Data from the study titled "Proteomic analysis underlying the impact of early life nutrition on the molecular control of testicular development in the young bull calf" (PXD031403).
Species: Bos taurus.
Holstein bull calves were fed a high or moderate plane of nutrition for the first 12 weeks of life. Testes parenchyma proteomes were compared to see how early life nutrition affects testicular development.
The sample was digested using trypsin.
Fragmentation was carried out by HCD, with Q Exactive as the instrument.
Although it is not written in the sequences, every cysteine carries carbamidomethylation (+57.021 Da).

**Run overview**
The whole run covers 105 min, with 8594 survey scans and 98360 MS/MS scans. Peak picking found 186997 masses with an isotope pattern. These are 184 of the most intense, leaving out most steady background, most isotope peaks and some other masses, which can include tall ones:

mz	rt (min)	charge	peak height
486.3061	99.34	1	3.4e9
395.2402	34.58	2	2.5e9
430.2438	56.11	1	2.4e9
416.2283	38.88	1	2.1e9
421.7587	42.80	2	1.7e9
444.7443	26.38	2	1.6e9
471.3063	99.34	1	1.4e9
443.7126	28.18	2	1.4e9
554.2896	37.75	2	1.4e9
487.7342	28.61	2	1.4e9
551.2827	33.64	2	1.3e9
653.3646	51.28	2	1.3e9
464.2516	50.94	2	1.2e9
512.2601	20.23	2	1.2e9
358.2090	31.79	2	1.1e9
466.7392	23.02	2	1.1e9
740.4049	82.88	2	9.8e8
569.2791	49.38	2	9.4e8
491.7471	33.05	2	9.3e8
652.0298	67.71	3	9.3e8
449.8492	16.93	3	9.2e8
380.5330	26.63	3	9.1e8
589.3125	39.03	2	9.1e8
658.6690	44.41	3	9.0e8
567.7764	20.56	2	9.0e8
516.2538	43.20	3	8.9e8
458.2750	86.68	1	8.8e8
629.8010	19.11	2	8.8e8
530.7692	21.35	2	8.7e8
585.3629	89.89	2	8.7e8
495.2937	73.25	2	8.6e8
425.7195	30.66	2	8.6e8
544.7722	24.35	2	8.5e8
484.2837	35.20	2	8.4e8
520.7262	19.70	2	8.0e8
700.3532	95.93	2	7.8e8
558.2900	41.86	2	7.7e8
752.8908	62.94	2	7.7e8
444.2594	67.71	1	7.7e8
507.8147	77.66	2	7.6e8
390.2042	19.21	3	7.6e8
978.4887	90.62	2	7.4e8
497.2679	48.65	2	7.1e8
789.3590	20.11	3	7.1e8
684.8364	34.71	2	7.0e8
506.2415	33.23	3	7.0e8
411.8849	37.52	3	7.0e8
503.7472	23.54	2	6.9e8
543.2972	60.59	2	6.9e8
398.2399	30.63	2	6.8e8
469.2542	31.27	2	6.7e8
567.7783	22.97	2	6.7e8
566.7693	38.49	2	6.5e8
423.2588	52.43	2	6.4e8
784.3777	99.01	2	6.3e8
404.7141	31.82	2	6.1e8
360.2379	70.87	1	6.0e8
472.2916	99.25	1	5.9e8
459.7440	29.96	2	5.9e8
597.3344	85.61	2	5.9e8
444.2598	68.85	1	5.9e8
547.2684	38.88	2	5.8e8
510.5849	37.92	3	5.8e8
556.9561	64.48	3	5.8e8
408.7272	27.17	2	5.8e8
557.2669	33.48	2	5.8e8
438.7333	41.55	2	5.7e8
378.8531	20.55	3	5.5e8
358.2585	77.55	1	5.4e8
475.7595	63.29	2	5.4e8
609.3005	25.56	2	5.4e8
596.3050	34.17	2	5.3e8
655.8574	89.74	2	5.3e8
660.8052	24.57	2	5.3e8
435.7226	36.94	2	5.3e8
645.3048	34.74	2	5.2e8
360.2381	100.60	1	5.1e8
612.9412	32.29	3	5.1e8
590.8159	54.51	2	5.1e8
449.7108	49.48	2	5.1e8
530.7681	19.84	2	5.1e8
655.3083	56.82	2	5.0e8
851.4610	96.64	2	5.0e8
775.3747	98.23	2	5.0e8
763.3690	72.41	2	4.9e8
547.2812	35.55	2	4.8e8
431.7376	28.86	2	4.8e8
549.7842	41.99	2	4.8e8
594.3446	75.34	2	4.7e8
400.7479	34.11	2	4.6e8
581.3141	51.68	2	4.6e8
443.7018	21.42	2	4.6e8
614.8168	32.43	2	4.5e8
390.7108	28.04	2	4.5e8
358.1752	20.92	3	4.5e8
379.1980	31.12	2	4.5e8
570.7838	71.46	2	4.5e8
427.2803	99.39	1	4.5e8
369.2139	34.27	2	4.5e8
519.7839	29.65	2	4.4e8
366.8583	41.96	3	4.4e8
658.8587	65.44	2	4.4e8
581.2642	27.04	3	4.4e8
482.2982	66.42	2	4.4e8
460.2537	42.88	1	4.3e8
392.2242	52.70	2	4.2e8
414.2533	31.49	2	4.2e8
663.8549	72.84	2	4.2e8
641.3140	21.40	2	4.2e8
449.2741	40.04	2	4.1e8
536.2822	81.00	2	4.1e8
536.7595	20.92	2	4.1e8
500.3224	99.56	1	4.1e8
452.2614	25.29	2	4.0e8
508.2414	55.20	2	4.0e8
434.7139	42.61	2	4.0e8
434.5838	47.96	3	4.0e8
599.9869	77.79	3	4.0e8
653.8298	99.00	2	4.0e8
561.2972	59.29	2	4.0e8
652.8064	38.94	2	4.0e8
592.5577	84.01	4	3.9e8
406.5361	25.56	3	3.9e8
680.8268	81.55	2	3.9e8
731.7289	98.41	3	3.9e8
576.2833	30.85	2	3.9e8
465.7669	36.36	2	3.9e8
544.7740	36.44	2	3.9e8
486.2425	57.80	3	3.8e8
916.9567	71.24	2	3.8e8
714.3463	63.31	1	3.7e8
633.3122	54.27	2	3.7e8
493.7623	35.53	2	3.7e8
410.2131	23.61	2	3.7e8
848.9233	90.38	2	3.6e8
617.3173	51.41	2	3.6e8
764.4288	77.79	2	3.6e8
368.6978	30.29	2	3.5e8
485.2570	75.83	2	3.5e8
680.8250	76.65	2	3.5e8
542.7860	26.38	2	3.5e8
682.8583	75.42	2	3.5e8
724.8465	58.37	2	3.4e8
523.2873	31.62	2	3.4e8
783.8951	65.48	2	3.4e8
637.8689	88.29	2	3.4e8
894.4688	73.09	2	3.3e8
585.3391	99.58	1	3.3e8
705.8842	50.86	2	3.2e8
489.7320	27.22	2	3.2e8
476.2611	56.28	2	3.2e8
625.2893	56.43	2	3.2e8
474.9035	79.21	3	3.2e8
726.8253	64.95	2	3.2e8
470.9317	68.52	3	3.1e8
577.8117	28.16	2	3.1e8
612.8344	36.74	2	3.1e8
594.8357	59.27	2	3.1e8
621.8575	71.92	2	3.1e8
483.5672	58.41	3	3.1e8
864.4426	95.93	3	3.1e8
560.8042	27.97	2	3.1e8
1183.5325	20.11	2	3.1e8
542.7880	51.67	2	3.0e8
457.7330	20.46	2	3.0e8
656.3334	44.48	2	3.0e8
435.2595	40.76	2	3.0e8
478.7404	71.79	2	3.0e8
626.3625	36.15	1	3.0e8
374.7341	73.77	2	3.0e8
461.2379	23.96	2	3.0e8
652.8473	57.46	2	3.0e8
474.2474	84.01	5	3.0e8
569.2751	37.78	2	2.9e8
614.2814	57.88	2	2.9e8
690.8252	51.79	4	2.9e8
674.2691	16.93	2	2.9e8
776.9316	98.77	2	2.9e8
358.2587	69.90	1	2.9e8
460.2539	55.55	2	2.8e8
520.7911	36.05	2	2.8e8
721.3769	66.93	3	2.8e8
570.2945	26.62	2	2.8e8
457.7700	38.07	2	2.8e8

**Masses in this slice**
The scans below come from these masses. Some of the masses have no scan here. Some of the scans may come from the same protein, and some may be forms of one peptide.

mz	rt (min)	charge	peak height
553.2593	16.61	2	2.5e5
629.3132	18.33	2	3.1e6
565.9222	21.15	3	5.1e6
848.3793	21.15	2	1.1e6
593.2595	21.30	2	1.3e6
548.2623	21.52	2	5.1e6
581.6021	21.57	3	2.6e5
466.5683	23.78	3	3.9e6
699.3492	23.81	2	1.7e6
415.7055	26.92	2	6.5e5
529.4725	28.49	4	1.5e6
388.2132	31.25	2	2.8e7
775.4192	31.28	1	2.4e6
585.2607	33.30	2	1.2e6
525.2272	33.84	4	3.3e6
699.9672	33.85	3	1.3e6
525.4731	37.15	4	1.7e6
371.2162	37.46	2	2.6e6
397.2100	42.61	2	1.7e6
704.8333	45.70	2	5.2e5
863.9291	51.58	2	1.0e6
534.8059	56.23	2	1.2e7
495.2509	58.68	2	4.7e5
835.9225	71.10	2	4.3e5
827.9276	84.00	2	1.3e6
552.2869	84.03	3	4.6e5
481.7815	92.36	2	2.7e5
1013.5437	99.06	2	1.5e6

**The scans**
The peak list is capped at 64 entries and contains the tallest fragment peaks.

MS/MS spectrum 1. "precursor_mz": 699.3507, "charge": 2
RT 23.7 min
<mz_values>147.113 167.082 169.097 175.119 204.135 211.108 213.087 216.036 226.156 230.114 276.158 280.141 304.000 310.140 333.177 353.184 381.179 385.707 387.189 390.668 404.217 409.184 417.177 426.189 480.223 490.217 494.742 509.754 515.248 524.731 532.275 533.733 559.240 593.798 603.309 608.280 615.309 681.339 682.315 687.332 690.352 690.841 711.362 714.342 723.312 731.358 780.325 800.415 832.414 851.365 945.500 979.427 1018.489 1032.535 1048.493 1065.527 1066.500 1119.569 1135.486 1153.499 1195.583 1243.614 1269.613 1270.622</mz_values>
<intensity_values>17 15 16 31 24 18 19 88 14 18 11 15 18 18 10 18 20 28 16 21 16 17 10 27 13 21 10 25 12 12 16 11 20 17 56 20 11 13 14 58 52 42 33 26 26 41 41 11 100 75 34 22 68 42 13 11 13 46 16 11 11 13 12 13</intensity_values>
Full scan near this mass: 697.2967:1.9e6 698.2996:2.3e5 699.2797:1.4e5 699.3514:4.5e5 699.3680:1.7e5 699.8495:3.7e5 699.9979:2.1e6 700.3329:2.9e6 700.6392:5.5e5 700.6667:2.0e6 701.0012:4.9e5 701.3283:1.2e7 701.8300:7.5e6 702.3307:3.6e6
Assignment: KPDQEIPGAEEGK (confidence 0.98)
From: Nuclear autoantigenic sperm protein (NASP, Q2T9P4)
Assigned peaks:
147.113 → y1
204.135 → y2
226.156 → b2
333.177 → y3
515.248 → y5-H2O
687.332 → y7
690.352 → precursor-H2O^2
690.841 → precursor-NH3^2
711.362 → b6
800.415 → y8
1048.493 → b10-NH3
1065.527 → b10
Probably mixed in: AAHEAQDGAQSSLTQAQQEK, charge 3, m/z 700.00; its peaks: y2 276.158, b3 280.141, y3 404.217, b4 409.184, b5 480.223, y4 532.275, y5 603.309, b6 608.280, b7 723.312, b8 780.325, y7 832.414, b9 851.365, y8 945.500, b10 979.427, y9 1032.535, y10 1119.569

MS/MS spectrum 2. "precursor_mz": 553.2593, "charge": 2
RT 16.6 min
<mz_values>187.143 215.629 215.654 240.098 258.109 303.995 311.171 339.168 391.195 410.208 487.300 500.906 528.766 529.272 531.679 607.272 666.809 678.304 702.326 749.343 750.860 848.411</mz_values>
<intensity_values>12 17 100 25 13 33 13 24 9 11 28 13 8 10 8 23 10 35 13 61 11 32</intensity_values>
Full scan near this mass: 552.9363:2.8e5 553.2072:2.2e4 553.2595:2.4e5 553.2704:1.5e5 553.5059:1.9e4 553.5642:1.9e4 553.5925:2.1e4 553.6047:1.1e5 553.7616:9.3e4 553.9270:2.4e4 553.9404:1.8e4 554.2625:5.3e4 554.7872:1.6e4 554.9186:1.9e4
Assignment: EQVAASESER (confidence 0.99)
From: Nuclear autoantigenic sperm protein (NASP, Q2T9P4)
Assigned peaks:
240.098 → b2-H2O
258.109 → b2
339.168 → b3-H2O
391.195 → y3
410.208 → b4-H2O
607.272 → y5
678.304 → y6
749.343 → y7
848.411 → y8

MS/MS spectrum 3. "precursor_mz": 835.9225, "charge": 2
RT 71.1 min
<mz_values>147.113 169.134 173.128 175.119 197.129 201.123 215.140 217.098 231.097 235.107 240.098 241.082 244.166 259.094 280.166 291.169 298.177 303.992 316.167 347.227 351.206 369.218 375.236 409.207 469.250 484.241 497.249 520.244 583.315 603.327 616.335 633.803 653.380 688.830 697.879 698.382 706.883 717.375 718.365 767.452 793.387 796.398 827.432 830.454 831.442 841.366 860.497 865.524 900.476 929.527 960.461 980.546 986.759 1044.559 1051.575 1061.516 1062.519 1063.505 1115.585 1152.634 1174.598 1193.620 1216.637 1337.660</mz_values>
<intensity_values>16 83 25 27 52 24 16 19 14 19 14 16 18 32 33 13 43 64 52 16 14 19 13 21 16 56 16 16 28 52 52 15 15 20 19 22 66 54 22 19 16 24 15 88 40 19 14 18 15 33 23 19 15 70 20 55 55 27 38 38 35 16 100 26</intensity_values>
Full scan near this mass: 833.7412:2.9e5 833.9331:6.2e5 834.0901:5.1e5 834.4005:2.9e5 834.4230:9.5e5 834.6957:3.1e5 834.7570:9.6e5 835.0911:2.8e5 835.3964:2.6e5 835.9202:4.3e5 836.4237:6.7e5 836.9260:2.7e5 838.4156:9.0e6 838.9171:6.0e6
Assignment: EEPVTADVINPM(ox)ALR (confidence 0.55); or EEPVTADVINP(ox)MALR (confidence 0.15); or anything else (confidence 0.30)
From: Spliceosome associated factor 1, recruiter of U4/U6.U5 tri-snRNP (SART1, F1MZ21), if the peptide is right
Assigned peaks (top candidate):
175.119 → y1
231.097 → a2
241.082 → b2-H2O
259.094 → b2
280.166 → internal PVT-H2O
298.177 → internal PVT
484.241 → internal PVTAD
603.327 → y5
697.879 → y13-H2O^2
698.382 → y13-H2O^2+i
706.883 → y13^2
717.375 → y6
830.454 → y7
865.524 → y8-CH4SO
929.527 → y8
1044.559 → y9
1115.585 → y10
1152.634 → y11-CH4SO
1216.637 → y11

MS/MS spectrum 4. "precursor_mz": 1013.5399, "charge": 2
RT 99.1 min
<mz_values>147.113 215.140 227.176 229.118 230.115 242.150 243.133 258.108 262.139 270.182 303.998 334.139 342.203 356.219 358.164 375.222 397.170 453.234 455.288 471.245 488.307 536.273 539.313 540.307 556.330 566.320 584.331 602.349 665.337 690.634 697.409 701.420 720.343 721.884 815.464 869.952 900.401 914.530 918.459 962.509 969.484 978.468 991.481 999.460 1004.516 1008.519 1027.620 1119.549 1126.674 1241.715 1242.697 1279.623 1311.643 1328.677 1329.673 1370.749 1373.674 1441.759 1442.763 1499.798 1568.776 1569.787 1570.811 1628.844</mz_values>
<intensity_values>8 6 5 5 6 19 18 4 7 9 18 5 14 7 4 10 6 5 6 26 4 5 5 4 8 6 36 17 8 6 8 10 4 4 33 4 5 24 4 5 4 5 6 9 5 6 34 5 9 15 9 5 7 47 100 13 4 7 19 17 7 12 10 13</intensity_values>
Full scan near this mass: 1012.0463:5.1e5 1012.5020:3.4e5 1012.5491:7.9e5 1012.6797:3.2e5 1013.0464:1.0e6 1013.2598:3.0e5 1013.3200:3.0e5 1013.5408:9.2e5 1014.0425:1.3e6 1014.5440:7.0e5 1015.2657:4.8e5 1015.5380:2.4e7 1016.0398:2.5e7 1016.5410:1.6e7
Assignment: GVLQEEEDVLVNVNLLDK (confidence 0.99)
From: Spliceosome associated factor 1, recruiter of U4/U6.U5 tri-snRNP (SART1, F1MZ21)
Assigned peaks:
147.113 → y1
262.139 → y2
270.182 → b3
342.203 → internal LLD
375.222 → y3
488.307 → y4
584.331 → y5-H2O
602.349 → y5
701.420 → y6
815.464 → y7
869.952 → y15-H2O^2
900.401 → b8
914.530 → y8
999.460 → b9
1004.516 → precursor-H2O^2
1027.620 → y9
1126.674 → y10
1241.715 → y11
1370.749 → y12
1499.798 → y13
1628.844 → y14
Probably mixed in: LELDILPLQEANAELSEK, charge 2, m/z 1013.04; its peaks: b2 243.133, b3 356.219, b4 471.245, b6 697.409, y12 1328.677, y13 1441.759

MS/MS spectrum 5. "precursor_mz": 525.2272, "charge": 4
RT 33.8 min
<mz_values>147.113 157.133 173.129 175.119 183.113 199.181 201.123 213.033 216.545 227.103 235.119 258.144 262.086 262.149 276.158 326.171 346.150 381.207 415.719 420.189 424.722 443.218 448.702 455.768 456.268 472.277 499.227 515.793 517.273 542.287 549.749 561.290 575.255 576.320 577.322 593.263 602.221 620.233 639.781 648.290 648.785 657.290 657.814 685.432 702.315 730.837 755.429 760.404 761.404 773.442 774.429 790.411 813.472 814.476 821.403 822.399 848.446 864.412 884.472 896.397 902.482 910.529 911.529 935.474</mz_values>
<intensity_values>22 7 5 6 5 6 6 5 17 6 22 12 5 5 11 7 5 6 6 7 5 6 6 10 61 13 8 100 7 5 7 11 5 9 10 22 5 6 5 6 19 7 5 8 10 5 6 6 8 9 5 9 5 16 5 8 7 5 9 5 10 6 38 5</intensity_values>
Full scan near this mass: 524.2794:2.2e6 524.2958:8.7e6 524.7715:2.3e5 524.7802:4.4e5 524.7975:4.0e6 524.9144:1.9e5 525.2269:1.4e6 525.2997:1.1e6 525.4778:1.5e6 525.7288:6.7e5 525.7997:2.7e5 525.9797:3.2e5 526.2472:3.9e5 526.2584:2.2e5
Assignment: YGDGGSTFQSTTGHCVHMR (confidence 0.99)
From: Heterogeneous nuclear ribonucleoprotein H1 (HNRNPH1, A0A3Q1MIM4)
Assigned peaks:
175.119 → y1
420.189 → y6^2
443.218 → y3
448.702 → y7^2
499.227 → y8^2
542.287 → y4
549.749 → y9^2
593.263 → y10^2
620.233 → b7-H2O
648.290 → y11-H2O^2
648.785 → y11-NH3^2
657.290 → y11^2
702.315 → y5
730.837 → y12^2
896.397 → y7

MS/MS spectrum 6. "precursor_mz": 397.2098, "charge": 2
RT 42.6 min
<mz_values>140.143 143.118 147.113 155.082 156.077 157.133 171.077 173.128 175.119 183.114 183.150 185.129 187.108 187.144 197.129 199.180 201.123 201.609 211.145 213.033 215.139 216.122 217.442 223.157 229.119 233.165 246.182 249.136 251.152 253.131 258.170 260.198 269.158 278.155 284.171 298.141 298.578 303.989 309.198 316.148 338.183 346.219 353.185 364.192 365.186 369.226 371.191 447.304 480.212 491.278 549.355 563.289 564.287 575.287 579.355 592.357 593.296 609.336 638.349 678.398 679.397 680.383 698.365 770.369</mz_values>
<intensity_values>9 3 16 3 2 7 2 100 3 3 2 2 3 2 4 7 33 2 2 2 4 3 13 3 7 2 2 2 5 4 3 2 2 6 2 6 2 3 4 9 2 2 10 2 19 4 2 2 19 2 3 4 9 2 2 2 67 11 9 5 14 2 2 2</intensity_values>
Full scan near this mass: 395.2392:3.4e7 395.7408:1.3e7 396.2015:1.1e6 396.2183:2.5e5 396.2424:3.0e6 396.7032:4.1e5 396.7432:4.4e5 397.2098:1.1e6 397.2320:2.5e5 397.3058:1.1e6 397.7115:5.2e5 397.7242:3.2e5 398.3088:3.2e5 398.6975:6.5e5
Assignment: SIIDSMK (confidence 0.80); or anything else (confidence 0.20)
Assigned peaks:
147.113 → y1
173.128 → a2
183.114 → b2-H2O
201.123 → b2
229.119 → internal ID
278.155 → y2
298.141 → internal IDS-H2O
316.148 → internal IDS
365.186 → y3
480.212 → y4
575.287 → y5-H2O
593.296 → y5

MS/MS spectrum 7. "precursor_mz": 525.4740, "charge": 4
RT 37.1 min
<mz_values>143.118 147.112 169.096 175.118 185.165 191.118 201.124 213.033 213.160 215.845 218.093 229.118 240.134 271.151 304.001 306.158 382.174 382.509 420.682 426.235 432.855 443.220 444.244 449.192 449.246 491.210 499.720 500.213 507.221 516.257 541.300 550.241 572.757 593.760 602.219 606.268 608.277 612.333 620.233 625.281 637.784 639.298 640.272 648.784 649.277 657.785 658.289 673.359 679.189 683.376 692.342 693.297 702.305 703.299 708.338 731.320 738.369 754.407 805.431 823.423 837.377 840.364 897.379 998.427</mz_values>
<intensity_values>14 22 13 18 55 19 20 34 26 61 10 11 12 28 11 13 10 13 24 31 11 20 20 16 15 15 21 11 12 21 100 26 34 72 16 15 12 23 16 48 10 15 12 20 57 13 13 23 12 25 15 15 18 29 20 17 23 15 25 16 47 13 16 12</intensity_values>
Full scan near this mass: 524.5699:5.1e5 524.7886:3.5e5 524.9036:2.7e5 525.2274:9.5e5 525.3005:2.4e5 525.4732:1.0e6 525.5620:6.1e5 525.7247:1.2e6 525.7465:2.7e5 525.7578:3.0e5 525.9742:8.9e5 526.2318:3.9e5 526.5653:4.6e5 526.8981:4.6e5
Assignment: unidentified

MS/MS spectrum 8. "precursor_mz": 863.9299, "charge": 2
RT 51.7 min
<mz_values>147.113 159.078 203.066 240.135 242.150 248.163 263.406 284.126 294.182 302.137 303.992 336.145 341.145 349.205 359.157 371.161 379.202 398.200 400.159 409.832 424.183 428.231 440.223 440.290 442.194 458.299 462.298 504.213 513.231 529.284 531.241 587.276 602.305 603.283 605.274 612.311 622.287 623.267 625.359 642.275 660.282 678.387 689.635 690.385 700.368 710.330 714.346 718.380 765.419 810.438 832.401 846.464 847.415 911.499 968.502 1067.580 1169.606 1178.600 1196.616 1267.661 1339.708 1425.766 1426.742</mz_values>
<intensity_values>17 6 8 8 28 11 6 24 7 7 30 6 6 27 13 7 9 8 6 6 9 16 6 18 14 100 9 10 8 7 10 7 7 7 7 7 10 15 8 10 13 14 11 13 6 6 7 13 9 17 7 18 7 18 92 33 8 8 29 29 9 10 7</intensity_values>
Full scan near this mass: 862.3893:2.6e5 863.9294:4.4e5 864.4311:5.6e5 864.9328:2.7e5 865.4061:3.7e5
Assignment: DSVSAAEVGTGQYITTK (confidence 0.99)
From: Protein 4.1 (EPB41L3, A0AAA9T5S5)
Assigned peaks:
147.113 → y1
159.078 → internal SA
203.066 → b2
248.163 → y2
284.126 → b3-H2O
302.137 → b3
349.205 → y3
359.157 → internal SAAE
371.161 → b4-H2O
442.194 → b5-H2O
462.298 → y4
513.231 → b6-H2O
531.241 → b6
625.359 → y5
642.275 → b7-H2O
660.282 → b7
810.438 → y7
911.499 → y8
968.502 → y9
1067.580 → y10
1178.600 → y11-H2O
1196.616 → y11
1267.661 → y12

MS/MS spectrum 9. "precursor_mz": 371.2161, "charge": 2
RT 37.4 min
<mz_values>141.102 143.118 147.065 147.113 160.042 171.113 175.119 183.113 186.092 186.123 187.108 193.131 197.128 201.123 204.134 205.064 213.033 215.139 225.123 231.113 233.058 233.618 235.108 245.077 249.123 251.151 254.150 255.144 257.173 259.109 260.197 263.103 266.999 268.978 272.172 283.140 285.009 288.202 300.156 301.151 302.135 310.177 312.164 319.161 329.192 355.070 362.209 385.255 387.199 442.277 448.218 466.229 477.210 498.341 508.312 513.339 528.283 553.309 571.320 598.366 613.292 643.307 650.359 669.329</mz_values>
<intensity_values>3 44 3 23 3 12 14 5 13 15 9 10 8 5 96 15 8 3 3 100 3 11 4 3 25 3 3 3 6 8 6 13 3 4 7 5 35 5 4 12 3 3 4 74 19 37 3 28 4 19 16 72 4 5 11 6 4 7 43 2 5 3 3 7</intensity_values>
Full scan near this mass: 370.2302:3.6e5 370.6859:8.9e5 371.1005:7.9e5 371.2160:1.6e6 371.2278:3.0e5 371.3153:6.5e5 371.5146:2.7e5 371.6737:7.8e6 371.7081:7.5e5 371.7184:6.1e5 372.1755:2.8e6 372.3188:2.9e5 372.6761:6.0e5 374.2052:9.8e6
Assignment: GIELGPR (confidence 0.99)
From: Uncharacterized protein MGC140080 (MGC140080, Q1LZH4)
Assigned peaks:
143.118 → a2
171.113 → b2
175.119 → y1
255.144 → y2-NH3
272.172 → y2
300.156 → b3
312.164 → y3-NH3
329.192 → y3
362.209 → precursor-H2O^2
442.277 → y4
553.309 → y5-H2O
571.320 → y5

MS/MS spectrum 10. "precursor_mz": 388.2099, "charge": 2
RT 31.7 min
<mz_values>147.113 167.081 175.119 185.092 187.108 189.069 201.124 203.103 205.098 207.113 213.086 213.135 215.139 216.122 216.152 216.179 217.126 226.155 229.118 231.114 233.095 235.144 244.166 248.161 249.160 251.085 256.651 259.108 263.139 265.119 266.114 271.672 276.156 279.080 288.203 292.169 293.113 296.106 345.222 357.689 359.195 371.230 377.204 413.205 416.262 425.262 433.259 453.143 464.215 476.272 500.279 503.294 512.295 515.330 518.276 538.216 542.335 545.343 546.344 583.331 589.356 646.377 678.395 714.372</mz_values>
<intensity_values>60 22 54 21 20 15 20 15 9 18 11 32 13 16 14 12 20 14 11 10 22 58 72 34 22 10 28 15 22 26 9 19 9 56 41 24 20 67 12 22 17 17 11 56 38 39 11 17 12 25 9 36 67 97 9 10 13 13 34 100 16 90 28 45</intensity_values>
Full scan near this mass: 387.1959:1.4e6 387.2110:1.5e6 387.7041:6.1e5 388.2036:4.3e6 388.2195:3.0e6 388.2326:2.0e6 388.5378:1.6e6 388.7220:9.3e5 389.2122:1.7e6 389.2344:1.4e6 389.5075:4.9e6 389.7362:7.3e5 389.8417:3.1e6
Assignment: EVMGALR (confidence 0.90)
From: Olfactory receptor (OR2V2, G3X8G3)
Assigned peaks:
175.119 → y1
201.124 → a2
229.118 → b2
288.203 → y2
416.262 → y4
646.377 → y6

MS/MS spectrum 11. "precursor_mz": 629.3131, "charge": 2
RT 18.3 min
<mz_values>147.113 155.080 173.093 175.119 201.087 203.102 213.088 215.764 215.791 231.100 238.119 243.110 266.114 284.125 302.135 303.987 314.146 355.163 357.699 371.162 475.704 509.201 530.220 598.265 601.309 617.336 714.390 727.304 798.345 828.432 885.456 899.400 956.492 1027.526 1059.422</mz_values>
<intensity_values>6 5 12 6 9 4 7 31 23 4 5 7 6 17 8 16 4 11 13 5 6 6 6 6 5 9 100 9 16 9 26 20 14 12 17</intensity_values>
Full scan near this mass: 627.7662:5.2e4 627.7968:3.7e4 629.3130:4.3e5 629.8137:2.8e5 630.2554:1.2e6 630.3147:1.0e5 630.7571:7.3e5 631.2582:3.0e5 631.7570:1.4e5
Assignment: ETAAGNPGGQTVR (confidence 0.99)
From: Multifunctional protein CAD (CAD, A0AAA9SJJ8)
Assigned peaks:
155.080 → internal PG
173.093 → internal TA
175.119 → y1
203.102 → a2
213.088 → b2-H2O
231.100 → b2
243.110 → internal AGN
284.125 → b3-H2O
302.135 → b3
314.146 → internal AAGN
355.163 → b4-H2O
357.699 → y7^2
617.336 → y6
714.390 → y7
828.432 → y8
885.456 → y9
956.492 → y10
1027.526 → y11
Probably mixed in: AECTAEQCYK, charge 2, m/z 630.26; its peaks: y1 147.113, b2 201.087, y4 598.265, y5 727.304, y6 798.345, y8 1059.422

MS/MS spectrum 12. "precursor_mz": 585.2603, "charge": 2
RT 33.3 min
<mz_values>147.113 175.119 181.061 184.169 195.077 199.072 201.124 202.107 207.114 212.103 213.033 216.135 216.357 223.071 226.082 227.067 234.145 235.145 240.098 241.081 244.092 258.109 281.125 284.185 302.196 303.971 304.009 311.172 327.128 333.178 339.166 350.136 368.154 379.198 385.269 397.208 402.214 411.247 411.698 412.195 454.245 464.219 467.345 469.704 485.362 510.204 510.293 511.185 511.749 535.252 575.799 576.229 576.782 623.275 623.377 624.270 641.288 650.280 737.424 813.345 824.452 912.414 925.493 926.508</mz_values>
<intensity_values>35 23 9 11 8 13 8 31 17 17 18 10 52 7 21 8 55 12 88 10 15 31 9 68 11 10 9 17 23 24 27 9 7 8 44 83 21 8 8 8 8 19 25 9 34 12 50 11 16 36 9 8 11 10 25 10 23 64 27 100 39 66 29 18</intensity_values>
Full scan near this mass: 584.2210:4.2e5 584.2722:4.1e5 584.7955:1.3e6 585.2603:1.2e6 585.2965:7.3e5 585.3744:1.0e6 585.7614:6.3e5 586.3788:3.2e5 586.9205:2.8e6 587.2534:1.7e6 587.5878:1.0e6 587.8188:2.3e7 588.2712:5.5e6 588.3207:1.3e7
Assignment: EQVYDAMGEK (confidence 0.99)
From: Nuclear autoantigenic sperm protein (NASP, Q2T9P4)
Assigned peaks:
147.113 → y1
240.098 → b2-H2O
241.081 → b2-NH3
258.109 → b2
333.178 → y3
339.166 → b3-H2O
350.136 → internal YDA
464.219 → y4
535.252 → y5
650.280 → y6
813.345 → y7
912.414 → y8
Probably mixed in: ENTSNIIYSK, charge 2, m/z 584.80; its peaks: y2 234.145, b2 244.092, y3 397.208, y4 510.293, y5 623.377, y6 737.424, y7 824.452, y8 925.493

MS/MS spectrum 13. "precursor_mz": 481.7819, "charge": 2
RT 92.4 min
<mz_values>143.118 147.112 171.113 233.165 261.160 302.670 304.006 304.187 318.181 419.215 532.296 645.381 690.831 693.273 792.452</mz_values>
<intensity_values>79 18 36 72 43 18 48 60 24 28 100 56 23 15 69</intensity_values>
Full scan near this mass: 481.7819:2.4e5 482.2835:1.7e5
Assignment: not identified

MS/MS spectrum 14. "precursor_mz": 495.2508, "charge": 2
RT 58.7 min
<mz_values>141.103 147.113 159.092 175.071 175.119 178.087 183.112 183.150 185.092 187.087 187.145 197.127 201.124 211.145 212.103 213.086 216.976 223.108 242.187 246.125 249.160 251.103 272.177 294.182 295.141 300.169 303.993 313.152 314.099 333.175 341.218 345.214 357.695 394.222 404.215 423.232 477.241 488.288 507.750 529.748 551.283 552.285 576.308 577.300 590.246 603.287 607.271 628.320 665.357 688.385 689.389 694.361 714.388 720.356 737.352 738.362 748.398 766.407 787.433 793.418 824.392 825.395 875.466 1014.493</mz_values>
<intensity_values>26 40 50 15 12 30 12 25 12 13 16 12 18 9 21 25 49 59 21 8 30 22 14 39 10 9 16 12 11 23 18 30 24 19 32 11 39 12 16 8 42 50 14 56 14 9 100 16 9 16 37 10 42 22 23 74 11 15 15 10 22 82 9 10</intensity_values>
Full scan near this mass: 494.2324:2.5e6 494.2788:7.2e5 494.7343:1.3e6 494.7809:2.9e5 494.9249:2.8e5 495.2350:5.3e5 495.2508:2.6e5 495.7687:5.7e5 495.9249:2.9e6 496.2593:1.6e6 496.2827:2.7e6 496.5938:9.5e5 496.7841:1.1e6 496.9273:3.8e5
Assignment: DSPLPDAFK (confidence 0.95)
From: Solute carrier family 7 member 1 (SLC7A1, F1N5P6)
Assigned peaks:
147.113 → y1
175.071 → a2
294.182 → y2
394.222 → y7^2
577.300 → y5
607.271 → b6-H2O
787.433 → y7
Probably mixed in: YSWFAGEK, charge 2, m/z 494.23; its peaks: b2 251.103, y3 333.175, y4 404.215, y5 551.283, y7 824.392

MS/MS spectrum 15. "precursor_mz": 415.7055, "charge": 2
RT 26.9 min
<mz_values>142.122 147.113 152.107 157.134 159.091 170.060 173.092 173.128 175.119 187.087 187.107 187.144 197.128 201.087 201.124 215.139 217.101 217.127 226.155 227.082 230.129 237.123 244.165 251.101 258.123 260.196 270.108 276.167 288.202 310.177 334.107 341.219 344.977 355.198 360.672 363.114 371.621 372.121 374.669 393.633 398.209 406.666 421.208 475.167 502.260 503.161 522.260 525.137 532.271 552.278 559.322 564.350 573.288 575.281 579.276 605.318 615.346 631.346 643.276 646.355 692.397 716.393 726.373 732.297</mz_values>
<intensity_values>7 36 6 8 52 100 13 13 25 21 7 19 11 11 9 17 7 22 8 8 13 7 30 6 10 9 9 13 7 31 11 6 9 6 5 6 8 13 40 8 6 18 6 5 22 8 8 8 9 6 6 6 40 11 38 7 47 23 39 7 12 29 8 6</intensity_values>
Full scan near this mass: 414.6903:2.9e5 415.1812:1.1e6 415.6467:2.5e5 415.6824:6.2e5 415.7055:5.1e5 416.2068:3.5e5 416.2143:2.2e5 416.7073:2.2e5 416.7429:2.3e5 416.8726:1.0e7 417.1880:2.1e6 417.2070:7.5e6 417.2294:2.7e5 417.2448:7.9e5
Assignment: AWAEEPK (confidence 0.95)
From: Multifunctional protein CAD (CAD, A0AAA9SJJ8)
Assigned peaks:
147.113 → y1
159.091 → immonium W
226.155 → y2-H2O
230.129 → a2
244.165 → y2
258.123 → b2
355.198 → y3-H2O
573.288 → y5

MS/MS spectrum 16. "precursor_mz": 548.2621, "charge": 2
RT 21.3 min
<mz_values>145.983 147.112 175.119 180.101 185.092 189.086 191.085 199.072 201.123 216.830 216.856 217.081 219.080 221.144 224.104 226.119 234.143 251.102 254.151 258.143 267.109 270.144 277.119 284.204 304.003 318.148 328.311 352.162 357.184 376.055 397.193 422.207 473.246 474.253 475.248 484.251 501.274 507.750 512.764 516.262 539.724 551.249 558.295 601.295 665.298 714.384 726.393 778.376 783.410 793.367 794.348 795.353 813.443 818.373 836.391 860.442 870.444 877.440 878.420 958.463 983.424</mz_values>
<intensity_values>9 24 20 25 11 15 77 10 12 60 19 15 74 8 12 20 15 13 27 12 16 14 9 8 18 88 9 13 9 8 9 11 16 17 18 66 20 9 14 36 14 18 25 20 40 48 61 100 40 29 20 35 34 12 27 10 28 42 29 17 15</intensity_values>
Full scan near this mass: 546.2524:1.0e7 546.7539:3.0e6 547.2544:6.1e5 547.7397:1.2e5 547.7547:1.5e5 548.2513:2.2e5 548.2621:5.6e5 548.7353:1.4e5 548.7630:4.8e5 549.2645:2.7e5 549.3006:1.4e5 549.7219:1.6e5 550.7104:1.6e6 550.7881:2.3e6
Assignment: M(ox)AVLNEQM(ox)K (confidence 0.99)
From: Nuclear autoantigenic sperm protein (NASP, Q2T9P4)
Assigned peaks:
147.112 → y1
191.085 → a2
219.080 → b2
254.151 → b3-CH4SO
277.119 → y2-NH3
318.148 → b3
422.207 → y3
516.262 → precursor-CH4SO^2
551.249 → y4
601.295 → y5-CH4SO
665.298 → y5
778.376 → y6
813.443 → y7-CH4SO
877.440 → y7

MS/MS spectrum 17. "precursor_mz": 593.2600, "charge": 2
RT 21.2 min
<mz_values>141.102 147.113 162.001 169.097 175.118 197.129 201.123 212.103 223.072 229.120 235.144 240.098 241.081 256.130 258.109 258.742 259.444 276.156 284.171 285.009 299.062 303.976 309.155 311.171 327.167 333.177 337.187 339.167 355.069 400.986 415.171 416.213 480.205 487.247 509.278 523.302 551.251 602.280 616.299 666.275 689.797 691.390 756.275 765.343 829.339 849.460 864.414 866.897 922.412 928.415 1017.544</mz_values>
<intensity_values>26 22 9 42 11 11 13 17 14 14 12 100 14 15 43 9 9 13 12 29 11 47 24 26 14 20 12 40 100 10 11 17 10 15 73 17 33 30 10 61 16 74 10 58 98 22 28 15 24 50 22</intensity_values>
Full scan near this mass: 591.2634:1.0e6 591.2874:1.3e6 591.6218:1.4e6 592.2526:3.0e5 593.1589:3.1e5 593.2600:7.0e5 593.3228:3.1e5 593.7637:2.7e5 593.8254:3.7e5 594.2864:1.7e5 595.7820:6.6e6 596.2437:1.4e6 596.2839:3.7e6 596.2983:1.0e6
Relative to scan 12, the neutral mass is about 16.00 Da heavier. Shared peaks include that scan's b2, y1 and y3. Moved by the same mass: that scan's y5 to 551.251, y6 to 666.275, y7 to 829.339, y8 to 928.415.
Assignment: EQVYDAM(ox)GEK (confidence 0.99)
From: Nuclear autoantigenic sperm protein (NASP, Q2T9P4)
Assigned peaks:
147.113 → y1
240.098 → b2-H2O
241.081 → b2-NH3
258.109 → b2
276.156 → y2
333.177 → y3
339.167 → b3-H2O
415.171 → y7^2
416.213 → y4-CH4SO
551.251 → y5
602.280 → y6-CH4SO
666.275 → y6
765.343 → y7-CH4SO
829.339 → y7
864.414 → y8-CH4SO
928.415 → y8

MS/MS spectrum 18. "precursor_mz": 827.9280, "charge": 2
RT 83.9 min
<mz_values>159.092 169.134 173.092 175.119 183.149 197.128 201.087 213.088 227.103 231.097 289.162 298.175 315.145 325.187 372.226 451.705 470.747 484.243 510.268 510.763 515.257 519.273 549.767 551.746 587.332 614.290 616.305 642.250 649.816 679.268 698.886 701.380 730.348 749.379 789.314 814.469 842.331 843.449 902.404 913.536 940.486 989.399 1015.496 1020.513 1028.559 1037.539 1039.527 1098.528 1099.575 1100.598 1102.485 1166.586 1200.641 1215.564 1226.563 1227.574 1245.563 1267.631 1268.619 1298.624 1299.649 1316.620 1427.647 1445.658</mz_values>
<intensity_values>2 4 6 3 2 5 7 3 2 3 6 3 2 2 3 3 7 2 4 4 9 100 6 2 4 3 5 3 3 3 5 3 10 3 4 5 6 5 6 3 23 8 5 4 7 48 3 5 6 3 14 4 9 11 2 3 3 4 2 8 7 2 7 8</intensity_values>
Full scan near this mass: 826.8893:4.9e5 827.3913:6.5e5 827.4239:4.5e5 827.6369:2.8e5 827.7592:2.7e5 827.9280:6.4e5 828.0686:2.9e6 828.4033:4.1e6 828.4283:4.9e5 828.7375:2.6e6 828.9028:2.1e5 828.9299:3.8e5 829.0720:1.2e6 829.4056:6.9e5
Assignment: EEPVTADVINPMALR (confidence 0.90)
From: Spliceosome associated factor 1, recruiter of U4/U6.U5 tri-snRNP (SART1, F1MZ21)
Assigned peaks:
175.119 → y1
231.097 → a2
587.332 → y5
698.886 → y13^2
701.380 → y6
814.469 → y7
913.536 → y8
1028.559 → y9
1200.641 → y11

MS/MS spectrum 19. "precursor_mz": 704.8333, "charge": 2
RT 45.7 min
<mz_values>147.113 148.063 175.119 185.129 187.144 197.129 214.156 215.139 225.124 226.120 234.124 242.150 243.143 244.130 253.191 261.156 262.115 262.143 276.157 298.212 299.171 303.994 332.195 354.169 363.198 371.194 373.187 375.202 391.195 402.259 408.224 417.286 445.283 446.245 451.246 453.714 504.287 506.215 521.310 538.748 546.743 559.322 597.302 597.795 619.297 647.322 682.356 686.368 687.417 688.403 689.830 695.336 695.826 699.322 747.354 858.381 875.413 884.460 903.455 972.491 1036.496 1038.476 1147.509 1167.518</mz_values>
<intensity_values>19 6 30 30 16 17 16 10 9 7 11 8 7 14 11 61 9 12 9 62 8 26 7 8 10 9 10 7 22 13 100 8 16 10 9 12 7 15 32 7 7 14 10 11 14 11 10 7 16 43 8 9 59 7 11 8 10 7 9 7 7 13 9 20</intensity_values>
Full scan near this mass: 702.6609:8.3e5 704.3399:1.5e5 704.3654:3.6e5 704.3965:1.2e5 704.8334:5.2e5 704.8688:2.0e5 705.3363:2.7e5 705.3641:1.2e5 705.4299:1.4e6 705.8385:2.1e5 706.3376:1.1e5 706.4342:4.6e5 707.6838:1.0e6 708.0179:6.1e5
Assignment: QLEYQQLEDDK (confidence 0.99)
From: Protein 4.1 (EPB41L3, A0AAA9T5S5)
Assigned peaks:
147.113 → y1
214.156 → a2
225.124 → b2-NH3
242.150 → b2
244.130 → y2-H2O
262.143 → y2
354.169 → b3-NH3
371.194 → b3
506.215 → y4
619.297 → y5
695.826 → precursor-H2O^2
747.354 → y6
858.381 → y7-NH3
875.413 → y7
903.455 → b7
1038.476 → y8
1167.518 → y9

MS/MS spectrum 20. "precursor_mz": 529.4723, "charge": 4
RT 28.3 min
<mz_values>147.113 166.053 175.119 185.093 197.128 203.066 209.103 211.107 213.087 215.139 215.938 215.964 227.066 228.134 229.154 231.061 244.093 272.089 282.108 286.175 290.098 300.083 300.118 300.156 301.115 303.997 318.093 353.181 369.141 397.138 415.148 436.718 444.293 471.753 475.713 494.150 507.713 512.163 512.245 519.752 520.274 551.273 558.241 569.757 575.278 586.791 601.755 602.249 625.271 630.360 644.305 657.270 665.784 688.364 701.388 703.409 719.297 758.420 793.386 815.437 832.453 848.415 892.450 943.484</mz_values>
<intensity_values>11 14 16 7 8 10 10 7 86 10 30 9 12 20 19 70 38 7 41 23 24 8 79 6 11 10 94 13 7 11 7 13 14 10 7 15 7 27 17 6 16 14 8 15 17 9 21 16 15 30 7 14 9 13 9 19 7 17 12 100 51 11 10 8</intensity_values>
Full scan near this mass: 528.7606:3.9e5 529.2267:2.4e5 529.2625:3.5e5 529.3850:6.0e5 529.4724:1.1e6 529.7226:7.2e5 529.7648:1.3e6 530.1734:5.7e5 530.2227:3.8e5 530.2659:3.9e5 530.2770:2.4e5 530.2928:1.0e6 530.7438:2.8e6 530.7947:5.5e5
Assignment: none found

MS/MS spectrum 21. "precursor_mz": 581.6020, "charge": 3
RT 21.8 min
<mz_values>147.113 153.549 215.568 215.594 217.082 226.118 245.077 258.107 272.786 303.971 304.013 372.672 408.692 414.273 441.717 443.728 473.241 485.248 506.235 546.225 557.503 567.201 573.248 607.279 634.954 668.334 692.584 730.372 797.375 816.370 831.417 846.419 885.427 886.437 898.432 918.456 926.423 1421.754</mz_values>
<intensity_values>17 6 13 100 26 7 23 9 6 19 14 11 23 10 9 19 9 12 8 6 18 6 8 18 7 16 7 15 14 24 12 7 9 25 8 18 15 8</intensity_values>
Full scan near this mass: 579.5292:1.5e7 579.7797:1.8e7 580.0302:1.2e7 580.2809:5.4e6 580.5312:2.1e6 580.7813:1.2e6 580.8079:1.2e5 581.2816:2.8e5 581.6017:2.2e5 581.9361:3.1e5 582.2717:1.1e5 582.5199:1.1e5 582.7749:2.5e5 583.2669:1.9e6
Assignment: RVPEADEEPQEEGEK selected as M+1 (confidence 0.85); or anything else (confidence 0.15)
From: Spliceosome associated factor 1, recruiter of U4/U6.U5 tri-snRNP (SART1, F1MZ21)
Assigned peaks:
147.113 → y1
408.692 → y7^2
573.248 → y5-H2O
668.334 → b6
797.375 → b7
816.370 → y7
898.432 → a8
926.423 → b8

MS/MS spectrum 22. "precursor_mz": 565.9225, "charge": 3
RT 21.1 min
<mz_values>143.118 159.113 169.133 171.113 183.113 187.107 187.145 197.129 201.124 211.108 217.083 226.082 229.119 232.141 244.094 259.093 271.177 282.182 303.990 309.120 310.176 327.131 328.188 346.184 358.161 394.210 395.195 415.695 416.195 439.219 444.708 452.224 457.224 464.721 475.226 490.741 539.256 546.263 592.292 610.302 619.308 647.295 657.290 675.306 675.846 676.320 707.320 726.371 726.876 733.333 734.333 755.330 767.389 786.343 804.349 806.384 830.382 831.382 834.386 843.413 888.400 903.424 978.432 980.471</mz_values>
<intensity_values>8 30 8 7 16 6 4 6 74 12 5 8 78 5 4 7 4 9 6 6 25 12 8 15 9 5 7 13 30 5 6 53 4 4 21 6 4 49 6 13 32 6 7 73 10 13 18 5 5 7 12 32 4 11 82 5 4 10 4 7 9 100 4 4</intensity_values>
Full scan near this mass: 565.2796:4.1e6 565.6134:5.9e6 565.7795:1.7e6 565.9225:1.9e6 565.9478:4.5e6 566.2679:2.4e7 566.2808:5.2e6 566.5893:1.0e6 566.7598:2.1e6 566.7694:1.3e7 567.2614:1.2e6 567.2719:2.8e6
Assignment: SVSETDVQEECREK (confidence 0.90)
From: Nuclear autoantigenic sperm protein (NASP, Q2T9P4)
Assigned peaks:
159.113 → a2
187.107 → b2
539.256 → y8^2
592.292 → y4
647.295 → y10^2
755.330 → y12^2
978.432 → y7
Probably mixed in: EVVEEAENGR, charge 2, m/z 566.27; its peaks: b2 229.119, y2 232.141, b3 328.188, y3 346.184, y4 475.226, y5 546.263, y6 675.306, y7 804.349, y8 903.424

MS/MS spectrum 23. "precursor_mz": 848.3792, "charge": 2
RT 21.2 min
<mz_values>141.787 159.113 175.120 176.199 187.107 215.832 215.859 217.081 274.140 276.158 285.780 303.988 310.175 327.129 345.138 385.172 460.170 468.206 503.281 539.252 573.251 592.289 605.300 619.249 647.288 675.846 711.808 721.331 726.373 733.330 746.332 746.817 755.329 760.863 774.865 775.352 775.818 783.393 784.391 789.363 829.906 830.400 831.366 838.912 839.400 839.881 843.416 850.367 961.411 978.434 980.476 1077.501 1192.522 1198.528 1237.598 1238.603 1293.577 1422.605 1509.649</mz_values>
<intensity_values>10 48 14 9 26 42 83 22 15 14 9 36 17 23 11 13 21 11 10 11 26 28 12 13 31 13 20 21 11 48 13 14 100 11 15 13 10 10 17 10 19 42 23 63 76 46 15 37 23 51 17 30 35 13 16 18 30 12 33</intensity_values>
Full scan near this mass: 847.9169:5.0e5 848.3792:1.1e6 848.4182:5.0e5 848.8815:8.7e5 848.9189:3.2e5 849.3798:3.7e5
Same neutral mass as scan 22, in a different charge state and at about the same time. Recurring here: scan 22's b2, y4, y7, y8^2, y10^2 and y12^2.
Assignment: SVSETDVQEECREK (confidence 0.99)
From: Nuclear autoantigenic sperm protein (NASP, Q2T9P4)
Assigned peaks:
159.113 → a2
187.107 → b2
217.081 → internal SE
274.140 → b3
276.158 → y2
385.172 → b4-H2O
539.252 → y8^2
592.289 → y4
619.249 → b6
647.288 → y10^2
711.808 → y11^2
721.331 → y5
746.332 → y12-H2O^2
746.817 → y12-NH3^2
755.329 → y12^2
839.881 → precursor-NH3^2
850.367 → y6
961.411 → y7-NH3
978.434 → y7
1077.501 → y8
1192.522 → y9
1293.577 → y10
1422.605 → y11
1509.649 → y12

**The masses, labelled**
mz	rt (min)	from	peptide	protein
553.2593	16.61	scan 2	EQVAASESER	NASP
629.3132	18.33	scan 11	ETAAGNPGGQTVR	CAD
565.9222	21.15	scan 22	SVSETDVQEECREK	NASP
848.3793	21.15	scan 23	SVSETDVQEECREK	NASP
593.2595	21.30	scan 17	EQVYDAM(ox)GEK	NASP
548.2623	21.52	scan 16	M(ox)AVLNEQM(ox)K	NASP
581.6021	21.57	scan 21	RVPEADEEPQEEGEK selected as M+1	SART1
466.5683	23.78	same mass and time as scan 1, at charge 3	KPDQEIPGAEEGK	NASP
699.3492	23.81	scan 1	KPDQEIPGAEEGK	NASP
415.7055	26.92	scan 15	AWAEEPK	CAD
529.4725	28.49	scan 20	unlabelled	-
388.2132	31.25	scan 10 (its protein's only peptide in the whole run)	EVMGALR	OR2V2 (rests on one peptide)
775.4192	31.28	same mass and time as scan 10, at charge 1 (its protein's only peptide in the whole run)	EVMGALR	OR2V2 (rests on one peptide)
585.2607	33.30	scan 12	EQVYDAMGEK	NASP
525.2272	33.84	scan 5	YGDGGSTFQSTTGHCVHMR	HNRNPH1
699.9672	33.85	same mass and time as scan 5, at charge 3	YGDGGSTFQSTTGHCVHMR	HNRNPH1
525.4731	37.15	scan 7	unlabelled	-
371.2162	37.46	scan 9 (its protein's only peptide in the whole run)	GIELGPR	Uncharacterized protein MGC140080 (Q1LZH4) (rests on one peptide)
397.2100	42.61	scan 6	SIIDSMK (uncertain)	-
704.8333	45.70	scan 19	QLEYQQLEDDK	EPB41L3
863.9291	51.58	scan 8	DSVSAAEVGTGQYITTK	EPB41L3
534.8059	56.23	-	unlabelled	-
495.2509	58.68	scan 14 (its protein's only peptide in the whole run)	DSPLPDAFK	SLC7A1 (rests on one peptide)
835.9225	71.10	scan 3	EEPVTADVINPM(ox)ALR (uncertain)	SART1, if the peptide is right
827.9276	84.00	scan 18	EEPVTADVINPMALR	SART1
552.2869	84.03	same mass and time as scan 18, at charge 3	EEPVTADVINPMALR	SART1
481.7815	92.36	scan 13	unlabelled	-
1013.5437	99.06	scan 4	GVLQEEEDVLVNVNLLDK	SART1

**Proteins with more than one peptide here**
- Scans 1, 2, 12, 16, 17, 22 and 23: 5 peptides of Nuclear autoantigenic sperm protein (NASP, Q2T9P4). These scans cover residues 146-155, 231-257, 307-316 and 607-615 of its 777 residues.
- Scans 4, 18 and 21: 3 peptides of Spliceosome associated factor 1, recruiter of U4/U6.U5 tri-snRNP (SART1, F1MZ21). These scans cover residues 148-162, 280-297 and 446-460 of its 802 residues. Scan 3 may belong here too.
- Scans 8 and 19: 2 peptides of Protein 4.1 (EPB41L3, A0AAA9T5S5). These scans cover residues 78-88 and 461-477 of its 913 residues.
- Scans 11 and 15: 2 peptides of Multifunctional protein CAD (CAD, A0AAA9SJJ8). These scans cover residues 365-377 and 1886-1892 of its 2248 residues.